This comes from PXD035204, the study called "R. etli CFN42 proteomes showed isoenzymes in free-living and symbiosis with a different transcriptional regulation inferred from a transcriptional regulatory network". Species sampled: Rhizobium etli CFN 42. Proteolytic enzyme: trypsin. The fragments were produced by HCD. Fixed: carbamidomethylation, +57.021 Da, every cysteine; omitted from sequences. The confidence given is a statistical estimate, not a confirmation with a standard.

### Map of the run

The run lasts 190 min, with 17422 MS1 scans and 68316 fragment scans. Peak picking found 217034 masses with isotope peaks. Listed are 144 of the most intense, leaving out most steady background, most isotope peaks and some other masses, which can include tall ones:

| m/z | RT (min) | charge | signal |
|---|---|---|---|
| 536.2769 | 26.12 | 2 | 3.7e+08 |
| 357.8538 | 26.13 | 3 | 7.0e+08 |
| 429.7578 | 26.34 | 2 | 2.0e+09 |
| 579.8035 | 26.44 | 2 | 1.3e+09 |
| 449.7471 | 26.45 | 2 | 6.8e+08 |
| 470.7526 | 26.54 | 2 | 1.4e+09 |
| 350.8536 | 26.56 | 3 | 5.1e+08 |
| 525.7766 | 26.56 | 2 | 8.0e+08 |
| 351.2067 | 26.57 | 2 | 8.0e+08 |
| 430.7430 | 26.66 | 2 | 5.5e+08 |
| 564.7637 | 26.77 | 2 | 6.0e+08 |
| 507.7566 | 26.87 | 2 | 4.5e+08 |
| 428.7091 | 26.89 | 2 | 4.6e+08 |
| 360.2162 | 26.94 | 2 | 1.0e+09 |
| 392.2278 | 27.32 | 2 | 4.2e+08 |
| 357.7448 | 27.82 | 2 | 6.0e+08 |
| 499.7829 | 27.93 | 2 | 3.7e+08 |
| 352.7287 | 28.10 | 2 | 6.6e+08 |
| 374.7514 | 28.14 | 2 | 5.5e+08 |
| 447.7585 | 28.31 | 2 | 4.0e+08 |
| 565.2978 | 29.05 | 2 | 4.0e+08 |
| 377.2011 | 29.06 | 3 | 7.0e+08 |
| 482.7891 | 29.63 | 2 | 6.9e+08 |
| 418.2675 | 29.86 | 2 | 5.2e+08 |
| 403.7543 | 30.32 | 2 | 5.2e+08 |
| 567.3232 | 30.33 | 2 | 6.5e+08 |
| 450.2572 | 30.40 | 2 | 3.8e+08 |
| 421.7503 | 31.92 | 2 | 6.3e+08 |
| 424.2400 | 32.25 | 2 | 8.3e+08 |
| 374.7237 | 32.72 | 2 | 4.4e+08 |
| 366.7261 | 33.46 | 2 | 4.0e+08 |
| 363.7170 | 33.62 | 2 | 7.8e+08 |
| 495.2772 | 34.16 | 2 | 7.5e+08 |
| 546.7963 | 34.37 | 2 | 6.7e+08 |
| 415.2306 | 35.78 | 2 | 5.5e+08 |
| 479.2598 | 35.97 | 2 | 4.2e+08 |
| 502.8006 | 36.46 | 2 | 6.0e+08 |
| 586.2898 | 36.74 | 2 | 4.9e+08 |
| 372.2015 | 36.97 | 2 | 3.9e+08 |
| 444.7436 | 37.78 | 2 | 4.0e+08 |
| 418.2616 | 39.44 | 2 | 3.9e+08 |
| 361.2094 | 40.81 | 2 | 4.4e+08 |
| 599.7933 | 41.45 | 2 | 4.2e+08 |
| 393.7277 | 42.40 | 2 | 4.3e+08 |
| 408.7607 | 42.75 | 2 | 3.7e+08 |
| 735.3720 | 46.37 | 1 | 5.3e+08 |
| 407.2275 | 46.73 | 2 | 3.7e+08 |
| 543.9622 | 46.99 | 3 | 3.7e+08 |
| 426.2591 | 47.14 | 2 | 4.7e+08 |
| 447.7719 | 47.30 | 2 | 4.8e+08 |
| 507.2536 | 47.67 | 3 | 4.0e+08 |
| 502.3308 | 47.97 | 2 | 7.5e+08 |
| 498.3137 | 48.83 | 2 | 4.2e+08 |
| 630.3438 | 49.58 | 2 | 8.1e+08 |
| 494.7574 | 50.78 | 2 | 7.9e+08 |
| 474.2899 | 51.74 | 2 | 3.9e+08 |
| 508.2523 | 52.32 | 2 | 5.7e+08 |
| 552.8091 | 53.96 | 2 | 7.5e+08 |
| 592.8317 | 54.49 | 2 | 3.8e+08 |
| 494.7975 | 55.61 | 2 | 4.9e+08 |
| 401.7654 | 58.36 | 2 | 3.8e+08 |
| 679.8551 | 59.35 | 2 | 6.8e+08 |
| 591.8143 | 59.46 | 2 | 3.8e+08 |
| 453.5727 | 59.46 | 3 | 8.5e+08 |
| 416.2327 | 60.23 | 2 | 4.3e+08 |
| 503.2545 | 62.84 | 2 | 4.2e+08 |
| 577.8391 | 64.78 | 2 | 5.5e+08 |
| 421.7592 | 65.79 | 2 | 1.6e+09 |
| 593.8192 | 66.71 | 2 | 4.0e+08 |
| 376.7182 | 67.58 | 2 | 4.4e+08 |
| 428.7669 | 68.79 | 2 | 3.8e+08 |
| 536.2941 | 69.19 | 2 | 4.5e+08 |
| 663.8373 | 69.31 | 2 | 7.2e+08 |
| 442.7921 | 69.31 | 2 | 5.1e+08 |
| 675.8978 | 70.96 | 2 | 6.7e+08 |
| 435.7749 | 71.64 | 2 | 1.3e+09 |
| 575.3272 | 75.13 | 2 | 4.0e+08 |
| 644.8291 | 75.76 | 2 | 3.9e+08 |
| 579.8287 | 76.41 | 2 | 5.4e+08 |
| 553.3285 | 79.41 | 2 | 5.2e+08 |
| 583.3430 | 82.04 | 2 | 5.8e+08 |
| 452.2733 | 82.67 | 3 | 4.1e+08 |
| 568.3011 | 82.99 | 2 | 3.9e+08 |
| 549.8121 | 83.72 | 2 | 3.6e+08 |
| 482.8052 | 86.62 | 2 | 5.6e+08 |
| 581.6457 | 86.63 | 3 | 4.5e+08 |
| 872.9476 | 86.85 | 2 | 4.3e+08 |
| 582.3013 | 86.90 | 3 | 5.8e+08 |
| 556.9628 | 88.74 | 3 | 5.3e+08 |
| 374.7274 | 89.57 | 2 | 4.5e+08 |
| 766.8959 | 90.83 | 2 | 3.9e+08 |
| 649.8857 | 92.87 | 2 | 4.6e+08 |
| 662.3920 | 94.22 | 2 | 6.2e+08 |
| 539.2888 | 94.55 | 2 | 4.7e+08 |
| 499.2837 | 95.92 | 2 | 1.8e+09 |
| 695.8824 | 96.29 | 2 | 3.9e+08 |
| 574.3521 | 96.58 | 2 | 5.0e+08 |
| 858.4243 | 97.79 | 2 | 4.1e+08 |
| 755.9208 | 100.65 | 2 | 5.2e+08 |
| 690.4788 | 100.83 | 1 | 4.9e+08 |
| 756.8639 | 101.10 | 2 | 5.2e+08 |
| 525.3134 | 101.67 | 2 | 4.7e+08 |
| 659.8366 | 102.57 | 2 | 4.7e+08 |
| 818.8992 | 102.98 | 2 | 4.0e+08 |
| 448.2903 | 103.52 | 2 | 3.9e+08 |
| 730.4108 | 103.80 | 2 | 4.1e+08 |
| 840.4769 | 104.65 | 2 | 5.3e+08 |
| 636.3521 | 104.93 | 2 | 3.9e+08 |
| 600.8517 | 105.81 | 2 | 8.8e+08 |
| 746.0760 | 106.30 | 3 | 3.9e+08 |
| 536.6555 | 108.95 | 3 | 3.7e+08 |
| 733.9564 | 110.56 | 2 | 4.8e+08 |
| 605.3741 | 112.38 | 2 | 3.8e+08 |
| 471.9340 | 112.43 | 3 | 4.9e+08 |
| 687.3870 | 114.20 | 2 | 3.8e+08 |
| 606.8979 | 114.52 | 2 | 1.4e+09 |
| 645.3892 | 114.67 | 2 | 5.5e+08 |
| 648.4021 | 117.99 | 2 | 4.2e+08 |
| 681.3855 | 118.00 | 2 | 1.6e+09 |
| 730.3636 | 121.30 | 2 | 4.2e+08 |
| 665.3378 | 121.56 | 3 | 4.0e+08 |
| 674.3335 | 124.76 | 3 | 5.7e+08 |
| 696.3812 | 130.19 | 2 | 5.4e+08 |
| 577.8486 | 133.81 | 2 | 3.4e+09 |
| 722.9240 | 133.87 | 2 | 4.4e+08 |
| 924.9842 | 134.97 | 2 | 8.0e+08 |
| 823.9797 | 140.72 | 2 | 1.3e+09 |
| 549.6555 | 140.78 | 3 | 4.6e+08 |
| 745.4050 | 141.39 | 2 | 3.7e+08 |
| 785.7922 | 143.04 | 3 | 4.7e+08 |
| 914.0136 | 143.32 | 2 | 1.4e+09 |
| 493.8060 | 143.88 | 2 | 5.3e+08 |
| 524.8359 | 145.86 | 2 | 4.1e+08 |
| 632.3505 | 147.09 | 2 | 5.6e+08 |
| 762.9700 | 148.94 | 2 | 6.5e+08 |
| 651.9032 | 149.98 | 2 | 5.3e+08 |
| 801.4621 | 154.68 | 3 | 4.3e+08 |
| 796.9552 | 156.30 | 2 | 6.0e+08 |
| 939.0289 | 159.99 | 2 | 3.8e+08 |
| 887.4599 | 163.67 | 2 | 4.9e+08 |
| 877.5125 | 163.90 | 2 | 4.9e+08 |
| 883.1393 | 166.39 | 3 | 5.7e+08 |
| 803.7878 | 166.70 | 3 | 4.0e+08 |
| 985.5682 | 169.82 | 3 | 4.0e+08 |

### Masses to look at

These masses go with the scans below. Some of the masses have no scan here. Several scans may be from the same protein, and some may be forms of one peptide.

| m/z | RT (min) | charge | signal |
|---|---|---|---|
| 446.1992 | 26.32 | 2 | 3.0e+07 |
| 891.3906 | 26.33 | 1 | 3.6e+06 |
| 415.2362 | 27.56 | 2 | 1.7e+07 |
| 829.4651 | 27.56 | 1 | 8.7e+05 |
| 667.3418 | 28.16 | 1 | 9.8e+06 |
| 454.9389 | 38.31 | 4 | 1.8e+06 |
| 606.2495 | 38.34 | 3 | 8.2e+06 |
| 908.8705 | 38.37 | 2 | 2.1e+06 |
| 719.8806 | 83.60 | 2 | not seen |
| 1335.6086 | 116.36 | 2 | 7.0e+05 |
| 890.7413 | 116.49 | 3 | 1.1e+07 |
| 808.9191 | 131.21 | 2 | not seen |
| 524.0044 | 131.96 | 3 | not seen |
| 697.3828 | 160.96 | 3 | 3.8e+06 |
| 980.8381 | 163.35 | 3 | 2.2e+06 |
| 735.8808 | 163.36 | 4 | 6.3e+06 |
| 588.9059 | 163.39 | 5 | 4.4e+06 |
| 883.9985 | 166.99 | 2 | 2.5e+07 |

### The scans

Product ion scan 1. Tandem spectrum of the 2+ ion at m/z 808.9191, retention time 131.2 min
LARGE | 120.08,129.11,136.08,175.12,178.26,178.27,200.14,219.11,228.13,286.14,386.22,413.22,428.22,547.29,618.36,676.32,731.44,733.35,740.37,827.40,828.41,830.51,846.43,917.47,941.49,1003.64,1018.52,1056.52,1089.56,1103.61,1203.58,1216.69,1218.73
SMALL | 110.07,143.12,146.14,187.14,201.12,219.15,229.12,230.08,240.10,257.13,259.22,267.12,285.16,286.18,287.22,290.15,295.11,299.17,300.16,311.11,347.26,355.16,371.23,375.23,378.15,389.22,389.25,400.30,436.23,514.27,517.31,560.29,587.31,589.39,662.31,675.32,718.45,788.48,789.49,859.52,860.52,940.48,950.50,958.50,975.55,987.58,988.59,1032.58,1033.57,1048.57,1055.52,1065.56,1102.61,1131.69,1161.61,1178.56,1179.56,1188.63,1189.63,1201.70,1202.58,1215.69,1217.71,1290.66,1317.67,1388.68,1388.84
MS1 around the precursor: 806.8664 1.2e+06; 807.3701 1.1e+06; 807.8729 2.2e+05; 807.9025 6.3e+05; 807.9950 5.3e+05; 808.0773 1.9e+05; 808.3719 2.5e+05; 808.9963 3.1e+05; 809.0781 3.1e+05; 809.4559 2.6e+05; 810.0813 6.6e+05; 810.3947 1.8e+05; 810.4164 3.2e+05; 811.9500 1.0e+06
Interpretation: unknown

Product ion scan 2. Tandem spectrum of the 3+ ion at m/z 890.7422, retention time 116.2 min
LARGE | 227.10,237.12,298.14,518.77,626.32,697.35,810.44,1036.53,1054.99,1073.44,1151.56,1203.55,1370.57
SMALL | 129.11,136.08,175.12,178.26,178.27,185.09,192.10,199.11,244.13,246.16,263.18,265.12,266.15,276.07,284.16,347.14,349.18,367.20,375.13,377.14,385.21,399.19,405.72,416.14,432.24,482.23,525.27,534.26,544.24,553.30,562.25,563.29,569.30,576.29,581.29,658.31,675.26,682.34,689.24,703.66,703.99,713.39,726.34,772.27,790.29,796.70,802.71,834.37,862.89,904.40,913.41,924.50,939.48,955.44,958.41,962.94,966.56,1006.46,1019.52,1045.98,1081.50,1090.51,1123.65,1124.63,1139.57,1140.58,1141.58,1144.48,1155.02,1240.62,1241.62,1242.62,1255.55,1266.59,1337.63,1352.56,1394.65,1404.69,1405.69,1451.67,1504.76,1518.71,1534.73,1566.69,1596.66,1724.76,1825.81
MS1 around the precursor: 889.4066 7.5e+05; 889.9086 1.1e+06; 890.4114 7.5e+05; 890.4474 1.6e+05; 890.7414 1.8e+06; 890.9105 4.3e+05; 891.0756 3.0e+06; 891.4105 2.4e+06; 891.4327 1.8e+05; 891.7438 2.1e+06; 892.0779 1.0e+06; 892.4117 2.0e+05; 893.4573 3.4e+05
Interpretation: TYPEAPSVTGTDGGADDPEIAGHWAR (confidence 0.99)
Protein: Probable dioxygenase protein (RHE_CH00901, Q2KBS4)
Ions assigned:
m/z 1036.53: y9
m/z 237.12: a2
m/z 298.14: internal-PEA
m/z 1054.99: y21^2+
m/z 227.10: internal-PE
m/z 697.35: y6
m/z 518.77: y9^2+
m/z 626.32: y5
m/z 1203.55: y24^2+
m/z 1151.56: y10
m/z 810.44: y7
m/z 913.41: y18^2+
m/z 1090.51: y22^2+
m/z 1451.67: y14
m/z 802.71: y24^3+
m/z 199.11: internal-PE-CO
m/z 265.12: b2
m/z 1266.59: y11
m/z 175.12: y1
m/z 432.24: y3
m/z 581.29: internal-PEAPSV
m/z 862.89: y17^2+
m/z 1045.98: y21-H2O^2+
m/z 569.30: y4
m/z 246.16: y2
m/z 726.34: y14^2+
m/z 1566.69: y15
m/z 1006.46: y20^2+
m/z 939.48: y8
m/z 266.15: internal-PSV-H2O
m/z 544.24: b5-H2O
m/z 1724.76: y17
m/z 576.29: y10^2+
m/z 1394.65: y13
m/z 405.72: y7^2+
m/z 1337.63: y12
m/z 962.94: y19^2+
m/z 284.16: internal-PSV
m/z 1825.81: y18
m/z 349.18: y6^2+
m/z 534.26: a5
m/z 136.08: immonium Y
m/z 385.21: internal-PSVT
m/z 562.25: b5
m/z 185.09: internal-PS
m/z 1155.02: y23^2+
m/z 834.37: y16^2+
m/z 482.23: internal-PEAPS
m/z 904.40: y18-H2O^2+
m/z 1019.52: y9-NH3
m/z 1081.50: y22-H2O^2+

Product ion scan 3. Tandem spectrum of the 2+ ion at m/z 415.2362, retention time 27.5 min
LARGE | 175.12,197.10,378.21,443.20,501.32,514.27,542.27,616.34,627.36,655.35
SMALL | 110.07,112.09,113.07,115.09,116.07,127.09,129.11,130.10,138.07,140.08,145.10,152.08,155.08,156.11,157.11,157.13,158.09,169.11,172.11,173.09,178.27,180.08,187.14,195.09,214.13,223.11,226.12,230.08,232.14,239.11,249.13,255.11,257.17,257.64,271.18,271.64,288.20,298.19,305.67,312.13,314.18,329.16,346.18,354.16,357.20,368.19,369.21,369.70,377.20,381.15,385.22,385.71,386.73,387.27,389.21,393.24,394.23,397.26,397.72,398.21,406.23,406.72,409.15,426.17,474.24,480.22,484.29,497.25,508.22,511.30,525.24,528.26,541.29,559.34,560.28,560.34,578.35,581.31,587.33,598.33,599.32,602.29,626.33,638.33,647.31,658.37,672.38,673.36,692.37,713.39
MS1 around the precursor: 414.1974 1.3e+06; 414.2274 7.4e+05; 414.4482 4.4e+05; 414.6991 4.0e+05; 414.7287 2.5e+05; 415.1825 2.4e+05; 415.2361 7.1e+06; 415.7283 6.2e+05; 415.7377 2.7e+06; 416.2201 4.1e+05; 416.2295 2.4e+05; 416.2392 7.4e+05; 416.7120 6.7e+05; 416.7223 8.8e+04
Interpretation: GRDNVIR (confidence 0.99)
Protein: Probable dioxygenase protein (RHE_CH00901, Q2KBS4)
Ions assigned:
m/z 175.12: y1
m/z 542.27: b5
m/z 616.34: y5
m/z 627.36: a6
m/z 655.35: b6
m/z 501.32: y4
m/z 514.27: a5
m/z 378.21: y6-NH3^2+
m/z 197.10: b2-NH3
m/z 443.20: b4
m/z 158.09: y1-NH3
m/z 329.16: b3
m/z 288.20: y2
m/z 406.72: prec-NH3^2+
m/z 271.18: y2-NH3
m/z 387.27: y3
m/z 214.13: b2
m/z 598.33: y5-H2O
m/z 484.29: y4-NH3
m/z 525.24: b5-NH3
m/z 112.09: immonium R-NH3
m/z 406.23: prec-H2O^2+
m/z 599.32: y5-NH3
m/z 426.17: b4-NH3
m/z 312.13: b3-NH3
m/z 386.73: y6^2+
m/z 271.64: b5^2+
m/z 157.11: y1-H2O
m/z 230.08: internal-DN
m/z 638.33: b6-NH3

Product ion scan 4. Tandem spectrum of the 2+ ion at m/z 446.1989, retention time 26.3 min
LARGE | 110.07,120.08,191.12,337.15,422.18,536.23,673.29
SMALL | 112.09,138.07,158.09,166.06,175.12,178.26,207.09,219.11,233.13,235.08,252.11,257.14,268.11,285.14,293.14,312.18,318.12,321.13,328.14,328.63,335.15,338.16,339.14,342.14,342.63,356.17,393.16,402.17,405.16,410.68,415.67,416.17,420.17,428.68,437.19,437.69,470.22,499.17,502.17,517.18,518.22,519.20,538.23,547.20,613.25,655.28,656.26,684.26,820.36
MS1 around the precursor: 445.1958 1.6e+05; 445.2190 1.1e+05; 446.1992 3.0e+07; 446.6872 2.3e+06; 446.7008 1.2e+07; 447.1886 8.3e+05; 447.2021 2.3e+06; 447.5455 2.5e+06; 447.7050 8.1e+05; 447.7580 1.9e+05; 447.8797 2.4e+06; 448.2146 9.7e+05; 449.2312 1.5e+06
Interpretation: AFHNSCR (confidence 0.99)
Protein: Probable dioxygenase protein (RHE_CH00901, Q2KBS4)
Ions assigned:
m/z 337.15: y5^2+
m/z 536.23: y4
m/z 673.29: y5
m/z 110.07: immonium H
m/z 191.12: a2
m/z 422.18: y3
m/z 120.08: immonium F
m/z 410.68: y6^2+
m/z 356.17: b3
m/z 519.20: y4-NH3
m/z 338.16: b3-H2O
m/z 328.63: y5-NH3^2+
m/z 252.11: internal-HN
m/z 285.14: internal-FH
m/z 175.12: y1
m/z 656.26: y5-NH3
m/z 328.14: y5-H2O^2+
m/z 820.36: y6
m/z 257.14: internal-FH-CO
m/z 437.69: prec-NH3^2+
m/z 318.12: y2-NH3
m/z 219.11: b2
m/z 335.15: y2
m/z 518.22: y4-H2O
m/z 402.17: y6-NH3^2+
m/z 158.09: y1-NH3
m/z 499.17: internal-HNSC
m/z 470.22: b4
m/z 405.16: y3-NH3
m/z 339.14: internal-HNS
m/z 321.13: internal-HNS-H2O
m/z 437.19: prec-H2O^2+
m/z 655.28: y5-H2O
m/z 112.09: immonium R-NH3

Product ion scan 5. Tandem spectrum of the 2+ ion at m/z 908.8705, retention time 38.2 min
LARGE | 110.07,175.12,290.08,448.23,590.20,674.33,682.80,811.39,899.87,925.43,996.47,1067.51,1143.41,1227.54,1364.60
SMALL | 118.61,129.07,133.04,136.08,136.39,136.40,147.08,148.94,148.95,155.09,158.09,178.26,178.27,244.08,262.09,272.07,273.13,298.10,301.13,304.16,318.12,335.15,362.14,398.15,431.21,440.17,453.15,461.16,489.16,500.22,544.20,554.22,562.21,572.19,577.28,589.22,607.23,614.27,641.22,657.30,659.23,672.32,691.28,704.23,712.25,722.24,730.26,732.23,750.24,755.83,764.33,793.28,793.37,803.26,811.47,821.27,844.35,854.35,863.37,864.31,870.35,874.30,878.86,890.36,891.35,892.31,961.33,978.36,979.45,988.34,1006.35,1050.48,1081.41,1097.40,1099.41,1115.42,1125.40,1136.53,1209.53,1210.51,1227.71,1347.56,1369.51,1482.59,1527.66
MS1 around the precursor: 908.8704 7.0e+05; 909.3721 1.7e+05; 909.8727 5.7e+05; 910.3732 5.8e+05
Interpretation: ECYHCAANHPELCR (confidence 0.99)
Protein: Probable dioxygenase protein (RHE_CH00901, Q2KBS4)
Ions assigned:
m/z 1227.54: y10
m/z 674.33: y5
m/z 1067.51: y9
m/z 899.87: prec-H2O^2+
m/z 996.47: y8
m/z 682.80: y11^2+
m/z 811.39: y6
m/z 925.43: y7
m/z 1364.60: y11
m/z 110.07: immonium H
m/z 290.08: b2
m/z 448.23: y3
m/z 590.20: b4
m/z 175.12: y1
m/z 1143.41: b9
m/z 764.33: y12^2+
m/z 821.27: b6
m/z 562.21: a4
m/z 1210.51: y10-NH3
m/z 750.24: b5
m/z 1006.35: b8
m/z 892.31: b7
m/z 1115.42: a9
m/z 614.27: y10^2+
m/z 1125.40: b9-H2O
m/z 572.19: b4-H2O
m/z 335.15: y2
m/z 136.08: immonium Y
m/z 273.13: internal-YH-CO
m/z 722.24: a5
m/z 844.35: y13^2+
m/z 732.23: b5-H2O
m/z 988.34: b8-H2O
m/z 657.30: y5-NH3
m/z 803.26: b6-H2O
m/z 298.10: internal-HC
m/z 1050.48: y9-NH3
m/z 874.30: b7-H2O
m/z 301.13: internal-YH
m/z 793.28: a6
m/z 272.07: b2-H2O
m/z 453.15: b3
m/z 1527.66: y12
m/z 461.16: internal-CYH
m/z 577.28: y4
m/z 979.45: y8-NH3
m/z 1347.56: y11-NH3
m/z 1369.51: b11
m/z 318.12: y2-NH3
m/z 262.09: a2
m/z 500.22: internal-PELC
m/z 755.83: y12-NH3^2+
m/z 978.36: a8
m/z 431.21: y3-NH3
m/z 864.31: a7
m/z 1209.53: y10-H2O
m/z 1482.59: b12
m/z 158.09: y1-NH3
m/z 133.04: immonium C(cam)
m/z 440.17: internal-HCAA

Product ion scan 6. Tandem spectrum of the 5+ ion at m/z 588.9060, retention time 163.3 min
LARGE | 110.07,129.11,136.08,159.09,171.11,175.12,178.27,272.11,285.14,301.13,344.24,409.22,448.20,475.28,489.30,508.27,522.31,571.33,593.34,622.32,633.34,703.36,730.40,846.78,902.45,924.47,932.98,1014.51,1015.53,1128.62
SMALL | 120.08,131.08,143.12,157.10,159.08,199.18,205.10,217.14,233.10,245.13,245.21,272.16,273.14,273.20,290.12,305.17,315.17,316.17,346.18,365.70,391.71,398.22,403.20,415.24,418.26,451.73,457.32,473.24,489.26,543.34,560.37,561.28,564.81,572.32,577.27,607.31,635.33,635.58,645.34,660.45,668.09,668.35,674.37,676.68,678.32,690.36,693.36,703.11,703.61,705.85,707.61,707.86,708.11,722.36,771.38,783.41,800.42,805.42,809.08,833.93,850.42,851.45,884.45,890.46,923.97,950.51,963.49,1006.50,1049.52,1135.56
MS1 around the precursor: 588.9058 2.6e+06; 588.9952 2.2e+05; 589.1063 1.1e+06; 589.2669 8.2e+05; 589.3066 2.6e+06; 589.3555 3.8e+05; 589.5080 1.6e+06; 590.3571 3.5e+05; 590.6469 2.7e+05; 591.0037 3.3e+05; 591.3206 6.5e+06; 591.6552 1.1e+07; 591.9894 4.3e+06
Interpretation: IGTMLLFHYPTTWNHLLGDHAISFR (confidence 0.99)
Protein: Probable dioxygenase protein (RHE_CH00901, Q2KBS4)
Ions assigned:
m/z 932.98: y16^2+
m/z 110.07: immonium H
m/z 1015.53: y9
m/z 522.31: y4
m/z 593.34: y5
m/z 409.22: y3
m/z 902.45: y8
m/z 1014.51: y17^2+
m/z 272.11: internal-GTM-H2O
m/z 622.32: y16^3+
m/z 171.11: b2
m/z 175.12: y1
m/z 285.14: internal-FH
m/z 301.13: internal-HY
m/z 136.08: immonium Y
m/z 730.40: y6
m/z 846.78: y21^3+
m/z 924.47: y16-NH3^2+
m/z 508.27: y9^2+
m/z 159.09: immonium W
m/z 448.20: internal-FHY
m/z 1128.62: y10
m/z 633.34: y11^2+
m/z 564.81: y10^2+
m/z 884.45: y15^2+
m/z 365.70: y6^2+
m/z 205.10: internal-TM-CO
m/z 690.36: y12^2+
m/z 398.22: internal-LFH
m/z 722.36: y18^3+
m/z 833.93: y14^2+
m/z 676.68: y17^3+
m/z 783.41: y13^2+
m/z 120.08: immonium F
m/z 771.38: y19^3+
m/z 963.49: b16^2+
m/z 273.14: internal-HY-CO
m/z 809.08: y20^3+
m/z 245.13: internal-ML
m/z 143.12: a2
m/z 890.46: y22^3+
m/z 923.97: y16-H2O^2+
m/z 233.10: internal-TM
m/z 217.14: internal-ML-CO
m/z 403.20: b4
m/z 159.08: internal-GT
m/z 561.28: internal-LFHY
m/z 131.08: internal-GT-CO
m/z 290.12: internal-GTM
m/z 272.16: b3
m/z 346.18: internal-TML
m/z 451.73: y8^2+

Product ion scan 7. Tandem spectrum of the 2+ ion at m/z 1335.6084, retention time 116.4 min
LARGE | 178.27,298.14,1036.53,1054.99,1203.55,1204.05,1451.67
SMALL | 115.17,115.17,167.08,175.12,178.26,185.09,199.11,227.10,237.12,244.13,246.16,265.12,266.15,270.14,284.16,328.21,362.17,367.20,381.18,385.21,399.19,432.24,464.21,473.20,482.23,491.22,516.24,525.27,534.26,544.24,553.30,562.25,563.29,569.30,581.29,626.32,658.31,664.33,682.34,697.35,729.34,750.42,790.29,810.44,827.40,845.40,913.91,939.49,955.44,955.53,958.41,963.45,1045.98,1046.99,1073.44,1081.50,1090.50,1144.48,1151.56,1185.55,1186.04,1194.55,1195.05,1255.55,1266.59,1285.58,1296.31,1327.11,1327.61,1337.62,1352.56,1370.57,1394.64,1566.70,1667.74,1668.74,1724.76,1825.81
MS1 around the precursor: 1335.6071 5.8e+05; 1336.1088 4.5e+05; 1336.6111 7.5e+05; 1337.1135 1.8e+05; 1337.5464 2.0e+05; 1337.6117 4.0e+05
Same neutral mass as scan 2, at another charge and at about the same time. Shared peaks include scan 2's y13, y14, y15, y17, y18, y21^2+, y22^2+ and y24^2+.
Interpretation: TYPEAPSVTGTDGGADDPEIAGHWAR (confidence 0.99)
Protein: Probable dioxygenase protein (RHE_CH00901, Q2KBS4)
Ions assigned:
m/z 1036.53: y9
m/z 1204.05: y24^2+ iso1
m/z 298.14: internal-PEA
m/z 1054.99: y21^2+
m/z 1203.55: y24^2+
m/z 1451.67: y14
m/z 227.10: internal-PE
m/z 1151.56: y10
m/z 697.35: y6
m/z 626.32: y5
m/z 237.12: a2
m/z 1090.50: y22^2+
m/z 544.24: b5-H2O
m/z 432.24: y3
m/z 1195.05: y24-NH3^2+
m/z 1825.81: y18
m/z 810.44: y7
m/z 1724.76: y17
m/z 562.25: b5
m/z 1266.59: y11
m/z 265.12: b2
m/z 246.16: y2
m/z 175.12: y1
m/z 199.11: internal-PE-CO
m/z 534.26: a5
m/z 569.30: y4
m/z 482.23: internal-PEAPS
m/z 1566.70: y15
m/z 1045.98: y21-H2O^2+
m/z 1394.64: y13
m/z 827.40: b8-H2O
m/z 385.21: internal-PSVT
m/z 1194.55: y24-H2O^2+
m/z 581.29: internal-PEAPSV
m/z 266.15: internal-PSV-H2O
m/z 1081.50: y22-H2O^2+
m/z 1668.74: y16 iso1
m/z 1337.62: y12
m/z 491.22: b4
m/z 1667.74: y16
m/z 284.16: internal-PSV
m/z 473.20: b4-H2O
m/z 845.40: b8
m/z 167.08: internal-PS-H2O
m/z 362.17: b3
m/z 185.09: internal-PS
m/z 939.49: y8

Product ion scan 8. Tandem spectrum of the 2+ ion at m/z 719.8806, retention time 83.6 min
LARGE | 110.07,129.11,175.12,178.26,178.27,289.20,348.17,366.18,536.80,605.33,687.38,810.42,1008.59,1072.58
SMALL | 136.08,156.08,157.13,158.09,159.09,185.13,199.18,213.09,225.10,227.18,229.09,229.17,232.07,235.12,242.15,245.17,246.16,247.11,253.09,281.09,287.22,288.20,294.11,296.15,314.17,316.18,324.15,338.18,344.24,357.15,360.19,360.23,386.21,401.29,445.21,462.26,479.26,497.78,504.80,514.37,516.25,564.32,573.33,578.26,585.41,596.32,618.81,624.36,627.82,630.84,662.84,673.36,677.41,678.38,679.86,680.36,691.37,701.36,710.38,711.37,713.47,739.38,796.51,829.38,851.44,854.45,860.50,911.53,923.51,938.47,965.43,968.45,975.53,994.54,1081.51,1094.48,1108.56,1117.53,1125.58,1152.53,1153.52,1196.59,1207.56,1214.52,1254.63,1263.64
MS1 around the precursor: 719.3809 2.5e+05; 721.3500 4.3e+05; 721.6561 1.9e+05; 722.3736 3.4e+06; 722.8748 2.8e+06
Interpretation: AIEMAIADHAAVAR (confidence 0.99)
Protein: Hypothetical conserved protein (RHE_CH02465, Q2K7E4)
Ions assigned:
m/z 110.07: immonium H
m/z 175.12: y1
m/z 810.42: y8
m/z 923.51: y9
m/z 157.13: a2
m/z 994.54: y10
m/z 624.36: y6
m/z 314.17: b3
m/z 1254.63: y12
m/z 739.38: y7
m/z 185.13: b2
m/z 1125.58: y11
m/z 711.37: prec-NH3^2+
m/z 516.25: b5
m/z 627.82: y12^2+
m/z 445.21: b4
m/z 1108.56: y11-NH3
m/z 618.81: y12-H2O^2+
m/z 242.15: internal-AAV
m/z 462.26: y9^2+
m/z 497.78: y10^2+
m/z 158.09: y1-NH3
m/z 246.16: y2

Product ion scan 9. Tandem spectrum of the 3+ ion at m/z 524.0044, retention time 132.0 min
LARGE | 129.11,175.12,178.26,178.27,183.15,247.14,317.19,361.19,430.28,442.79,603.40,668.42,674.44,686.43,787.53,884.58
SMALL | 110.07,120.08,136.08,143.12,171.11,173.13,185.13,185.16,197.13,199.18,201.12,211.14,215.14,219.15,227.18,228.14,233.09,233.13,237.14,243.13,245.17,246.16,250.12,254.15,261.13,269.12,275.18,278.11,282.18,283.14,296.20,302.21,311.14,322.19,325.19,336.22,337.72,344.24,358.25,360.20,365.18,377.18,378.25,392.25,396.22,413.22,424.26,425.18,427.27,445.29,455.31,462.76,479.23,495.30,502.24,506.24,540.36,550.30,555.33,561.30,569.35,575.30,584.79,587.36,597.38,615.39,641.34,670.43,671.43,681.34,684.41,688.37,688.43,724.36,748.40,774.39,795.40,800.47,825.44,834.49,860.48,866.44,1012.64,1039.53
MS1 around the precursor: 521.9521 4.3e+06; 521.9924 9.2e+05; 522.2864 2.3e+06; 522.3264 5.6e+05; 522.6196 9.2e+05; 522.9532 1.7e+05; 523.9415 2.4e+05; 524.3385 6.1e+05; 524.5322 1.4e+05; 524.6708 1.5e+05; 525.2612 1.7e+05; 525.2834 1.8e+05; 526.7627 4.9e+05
Interpretation: no peptide assigned

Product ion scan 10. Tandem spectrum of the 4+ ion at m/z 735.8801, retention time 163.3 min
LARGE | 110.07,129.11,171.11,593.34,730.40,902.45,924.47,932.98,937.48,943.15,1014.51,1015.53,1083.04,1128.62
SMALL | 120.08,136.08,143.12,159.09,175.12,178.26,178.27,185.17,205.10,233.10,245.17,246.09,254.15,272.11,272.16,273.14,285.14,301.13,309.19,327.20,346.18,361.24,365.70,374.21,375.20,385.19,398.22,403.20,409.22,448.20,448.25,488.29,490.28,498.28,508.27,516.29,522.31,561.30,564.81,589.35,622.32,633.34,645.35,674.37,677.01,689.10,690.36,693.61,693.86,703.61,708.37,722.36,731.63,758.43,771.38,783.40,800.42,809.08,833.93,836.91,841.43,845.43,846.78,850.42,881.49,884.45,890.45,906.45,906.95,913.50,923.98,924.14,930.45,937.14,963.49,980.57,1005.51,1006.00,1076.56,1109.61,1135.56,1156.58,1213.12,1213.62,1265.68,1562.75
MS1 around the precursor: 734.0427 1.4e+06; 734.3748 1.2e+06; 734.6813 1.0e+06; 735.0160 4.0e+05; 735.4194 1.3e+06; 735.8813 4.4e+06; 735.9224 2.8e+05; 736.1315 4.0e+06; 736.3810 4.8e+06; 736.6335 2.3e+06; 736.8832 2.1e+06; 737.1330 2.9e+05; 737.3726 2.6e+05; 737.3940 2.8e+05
The same neutral mass as scan 6, at another charge and at about the same time. The peaks in common include that scan's y16^2+, y16^3+, y17^2+, y18^3+, y19^3+, y20^3+, y21^3+ and y22^3+.
Interpretation: IGTMLLFHYPTTWNHLLGDHAISFR (confidence 0.99)
Protein: Probable dioxygenase protein (RHE_CH00901, Q2KBS4)
Ions assigned:
m/z 932.98: y16^2+
m/z 1015.53: y9
m/z 943.15: y24^3+
m/z 902.45: y8
m/z 924.47: y16-NH3^2+
m/z 1014.51: y17^2+
m/z 110.07: immonium H
m/z 730.40: y6
m/z 1128.62: y10
m/z 1083.04: y18^2+
m/z 171.11: b2
m/z 593.34: y5
m/z 522.31: y4
m/z 1156.58: y19^2+
m/z 963.49: b16^2+
m/z 272.16: b3
m/z 409.22: y3
m/z 846.78: y21^3+
m/z 403.20: b4
m/z 175.12: y1
m/z 285.14: internal-FH
m/z 924.14: y23^3+
m/z 301.13: internal-HY
m/z 633.34: y11^2+
m/z 136.08: immonium Y
m/z 923.98: y16-H2O^2+
m/z 884.45: y15^2+
m/z 771.38: y19^3+
m/z 890.45: y22^3+
m/z 722.36: y18^3+
m/z 448.20: internal-FHY
m/z 809.08: y20^3+
m/z 833.93: y14^2+
m/z 622.32: y16^3+
m/z 1213.62: y20^2+ iso1
m/z 783.40: y13^2+
m/z 690.36: y12^2+
m/z 1265.68: y11
m/z 398.22: internal-LFH
m/z 516.29: b5
m/z 254.15: b3-H2O
m/z 159.09: immonium W
m/z 1006.00: y17-NH3^2+
m/z 498.28: b5-H2O
m/z 906.95: b15^2+
m/z 120.08: immonium F
m/z 273.14: internal-HY-CO
m/z 143.12: a2
m/z 564.81: y10^2+
m/z 346.18: internal-TML
m/z 845.43: y7
m/z 365.70: y6^2+
m/z 731.63: prec-NH3^4+
m/z 1213.12: y20^2+
m/z 488.29: a5
m/z 508.27: y9^2+
m/z 205.10: internal-TM-CO
m/z 385.19: b4-H2O
m/z 1076.56: b9
m/z 448.25: b8-H2O^2+
m/z 233.10: internal-TM
m/z 1005.51: y17-H2O^2+
m/z 913.50: b8
m/z 758.43: b7-H2O

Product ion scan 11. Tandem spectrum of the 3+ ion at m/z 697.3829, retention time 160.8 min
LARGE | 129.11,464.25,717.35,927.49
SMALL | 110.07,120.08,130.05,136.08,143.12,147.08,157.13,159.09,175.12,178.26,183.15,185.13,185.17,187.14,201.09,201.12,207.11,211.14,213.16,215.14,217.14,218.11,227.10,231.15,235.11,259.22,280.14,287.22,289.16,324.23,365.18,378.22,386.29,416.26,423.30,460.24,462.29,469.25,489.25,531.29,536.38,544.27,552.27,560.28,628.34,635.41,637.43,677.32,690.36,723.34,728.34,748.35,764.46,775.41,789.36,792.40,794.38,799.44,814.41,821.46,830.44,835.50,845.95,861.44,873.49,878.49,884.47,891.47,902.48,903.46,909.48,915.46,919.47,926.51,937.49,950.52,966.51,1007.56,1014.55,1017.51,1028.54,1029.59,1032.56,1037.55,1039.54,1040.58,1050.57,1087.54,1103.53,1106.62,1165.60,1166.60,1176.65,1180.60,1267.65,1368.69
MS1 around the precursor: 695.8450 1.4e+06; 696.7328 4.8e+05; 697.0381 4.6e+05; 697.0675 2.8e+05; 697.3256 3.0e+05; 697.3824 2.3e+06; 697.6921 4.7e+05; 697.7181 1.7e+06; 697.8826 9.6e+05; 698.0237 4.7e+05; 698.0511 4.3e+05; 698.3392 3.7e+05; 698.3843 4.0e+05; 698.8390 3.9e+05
Interpretation: GLIDAAAALQHLTGEPNLER at M+1 (confidence 0.70)
Protein: Hypothetical conserved protein (RHE_CH02465, Q2K7E4), if the peptide is right
Ions assigned:
m/z 175.12: y1
m/z 903.46: y17^2+
m/z 1166.60: y10 iso1
m/z 143.12: a2
m/z 915.46: y8
m/z 884.47: b18-H2O^2+
m/z 628.34: y5
m/z 1165.60: y10
m/z 531.29: y4
m/z 814.41: y7
m/z 1028.54: y9
m/z 845.95: y16^2+
m/z 110.07: immonium H

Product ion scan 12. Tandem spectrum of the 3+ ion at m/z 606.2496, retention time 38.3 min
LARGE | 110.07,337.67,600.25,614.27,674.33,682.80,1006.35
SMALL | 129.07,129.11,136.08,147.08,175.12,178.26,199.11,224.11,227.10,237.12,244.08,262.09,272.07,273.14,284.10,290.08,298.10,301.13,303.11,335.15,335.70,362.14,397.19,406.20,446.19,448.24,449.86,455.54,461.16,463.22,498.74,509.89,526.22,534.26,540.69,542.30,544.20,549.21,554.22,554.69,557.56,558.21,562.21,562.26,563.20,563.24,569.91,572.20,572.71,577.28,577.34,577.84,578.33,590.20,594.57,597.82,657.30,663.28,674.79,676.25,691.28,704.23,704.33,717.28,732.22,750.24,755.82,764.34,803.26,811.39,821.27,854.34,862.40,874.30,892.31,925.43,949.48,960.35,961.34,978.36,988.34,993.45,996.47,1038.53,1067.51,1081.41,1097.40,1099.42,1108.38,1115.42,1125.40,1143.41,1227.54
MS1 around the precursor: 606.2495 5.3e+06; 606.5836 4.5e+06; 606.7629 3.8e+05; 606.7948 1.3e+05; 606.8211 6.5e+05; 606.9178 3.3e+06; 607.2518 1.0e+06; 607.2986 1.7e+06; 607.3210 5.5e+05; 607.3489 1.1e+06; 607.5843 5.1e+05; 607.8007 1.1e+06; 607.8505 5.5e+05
Same neutral mass as scan 5, at another charge and at about the same time. Recurring here: that scan's y6, y7, y8, y9, y10, y10^2+, y11^2+ and y12^2+.
Interpretation: ECYHCAANHPELCR (confidence 0.99)
Protein: Probable dioxygenase protein (RHE_CH00901, Q2KBS4)
Ions assigned:
m/z 674.33: y5
m/z 600.25: prec-H2O^3+
m/z 110.07: immonium H
m/z 337.67: y5^2+
m/z 614.27: y10^2+
m/z 682.80: y11^2+
m/z 1006.35: b8
m/z 988.34: b8-H2O
m/z 448.24: y3
m/z 764.34: y12^2+
m/z 577.28: y4
m/z 290.08: b2
m/z 455.54: y11^3+
m/z 406.20: y6^2+
m/z 136.08: immonium Y
m/z 534.26: y9^2+
m/z 175.12: y1
m/z 301.13: internal-YH
m/z 892.31: b7
m/z 811.39: y6
m/z 874.30: b7-H2O
m/z 1067.51: y9
m/z 1227.54: y10
m/z 509.89: y12^3+
m/z 272.07: b2-H2O
m/z 563.24: y13^3+
m/z 803.26: b6-H2O
m/z 1143.41: b9
m/z 590.20: b4
m/z 732.22: b5-H2O
m/z 925.43: y7
m/z 563.20: b9-H2O^2+
m/z 298.10: internal-HC
m/z 1125.40: b9-H2O
m/z 996.47: y8
m/z 227.10: internal-PE
m/z 821.27: b6
m/z 750.24: b5
m/z 461.16: internal-CYH
m/z 978.36: a8
m/z 657.30: y5-NH3
m/z 273.14: internal-YH-CO
m/z 199.11: internal-PE-CO
m/z 498.74: y8^2+
m/z 1115.42: a9
m/z 562.21: a4
m/z 463.22: y7^2+
m/z 335.15: y2
m/z 755.82: y12-NH3^2+
m/z 397.19: y6-H2O^2+
m/z 262.09: a2
m/z 676.25: b11-H2O^2+
m/z 303.11: internal-CAA

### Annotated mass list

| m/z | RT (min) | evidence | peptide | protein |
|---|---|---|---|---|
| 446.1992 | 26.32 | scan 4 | AFHNSCR | Probable dioxygenase protein (Q2KBS4) |
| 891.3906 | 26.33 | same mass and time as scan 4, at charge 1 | AFHNSCR | Probable dioxygenase protein (Q2KBS4) |
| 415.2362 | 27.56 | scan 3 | GRDNVIR | Probable dioxygenase protein (Q2KBS4) |
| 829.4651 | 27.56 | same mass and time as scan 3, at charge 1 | GRDNVIR | Probable dioxygenase protein (Q2KBS4) |
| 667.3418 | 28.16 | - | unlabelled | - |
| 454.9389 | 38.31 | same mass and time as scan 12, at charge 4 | ECYHCAANHPELCR | Probable dioxygenase protein (Q2KBS4) |
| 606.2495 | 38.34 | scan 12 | ECYHCAANHPELCR | Probable dioxygenase protein (Q2KBS4) |
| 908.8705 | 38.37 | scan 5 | ECYHCAANHPELCR | Probable dioxygenase protein (Q2KBS4) |
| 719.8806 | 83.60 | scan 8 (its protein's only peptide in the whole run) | AIEMAIADHAAVAR | Hypothetical conserved protein (Q2K7E4) (rests on one peptide) |
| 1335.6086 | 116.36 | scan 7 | TYPEAPSVTGTDGGADDPEIAGHWAR | Probable dioxygenase protein (Q2KBS4) |
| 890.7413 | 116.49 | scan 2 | TYPEAPSVTGTDGGADDPEIAGHWAR | Probable dioxygenase protein (Q2KBS4) |
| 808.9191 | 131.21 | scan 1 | unlabelled | - |
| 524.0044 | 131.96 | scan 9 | unlabelled | - |
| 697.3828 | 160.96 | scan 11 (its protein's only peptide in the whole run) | GLIDAAAALQHLTGEPNLER at M+1 (uncertain) | Hypothetical conserved protein (Q2K7E4), if the peptide is right (rests on one peptide) |
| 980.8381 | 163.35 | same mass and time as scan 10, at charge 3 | IGTMLLFHYPTTWNHLLGDHAISFR | Probable dioxygenase protein (Q2KBS4) |
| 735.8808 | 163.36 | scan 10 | IGTMLLFHYPTTWNHLLGDHAISFR | Probable dioxygenase protein (Q2KBS4) |
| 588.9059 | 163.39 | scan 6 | IGTMLLFHYPTTWNHLLGDHAISFR | Probable dioxygenase protein (Q2KBS4) |
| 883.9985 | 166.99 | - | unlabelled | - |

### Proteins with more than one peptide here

- Scans 2, 3, 4, 5, 6, 7, 10 and 12: 5 peptides of Probable dioxygenase protein (RHE_CH00901, Q2KBS4). These scans cover residues 73-86, 200-239 and 292-316 of its 414 residues.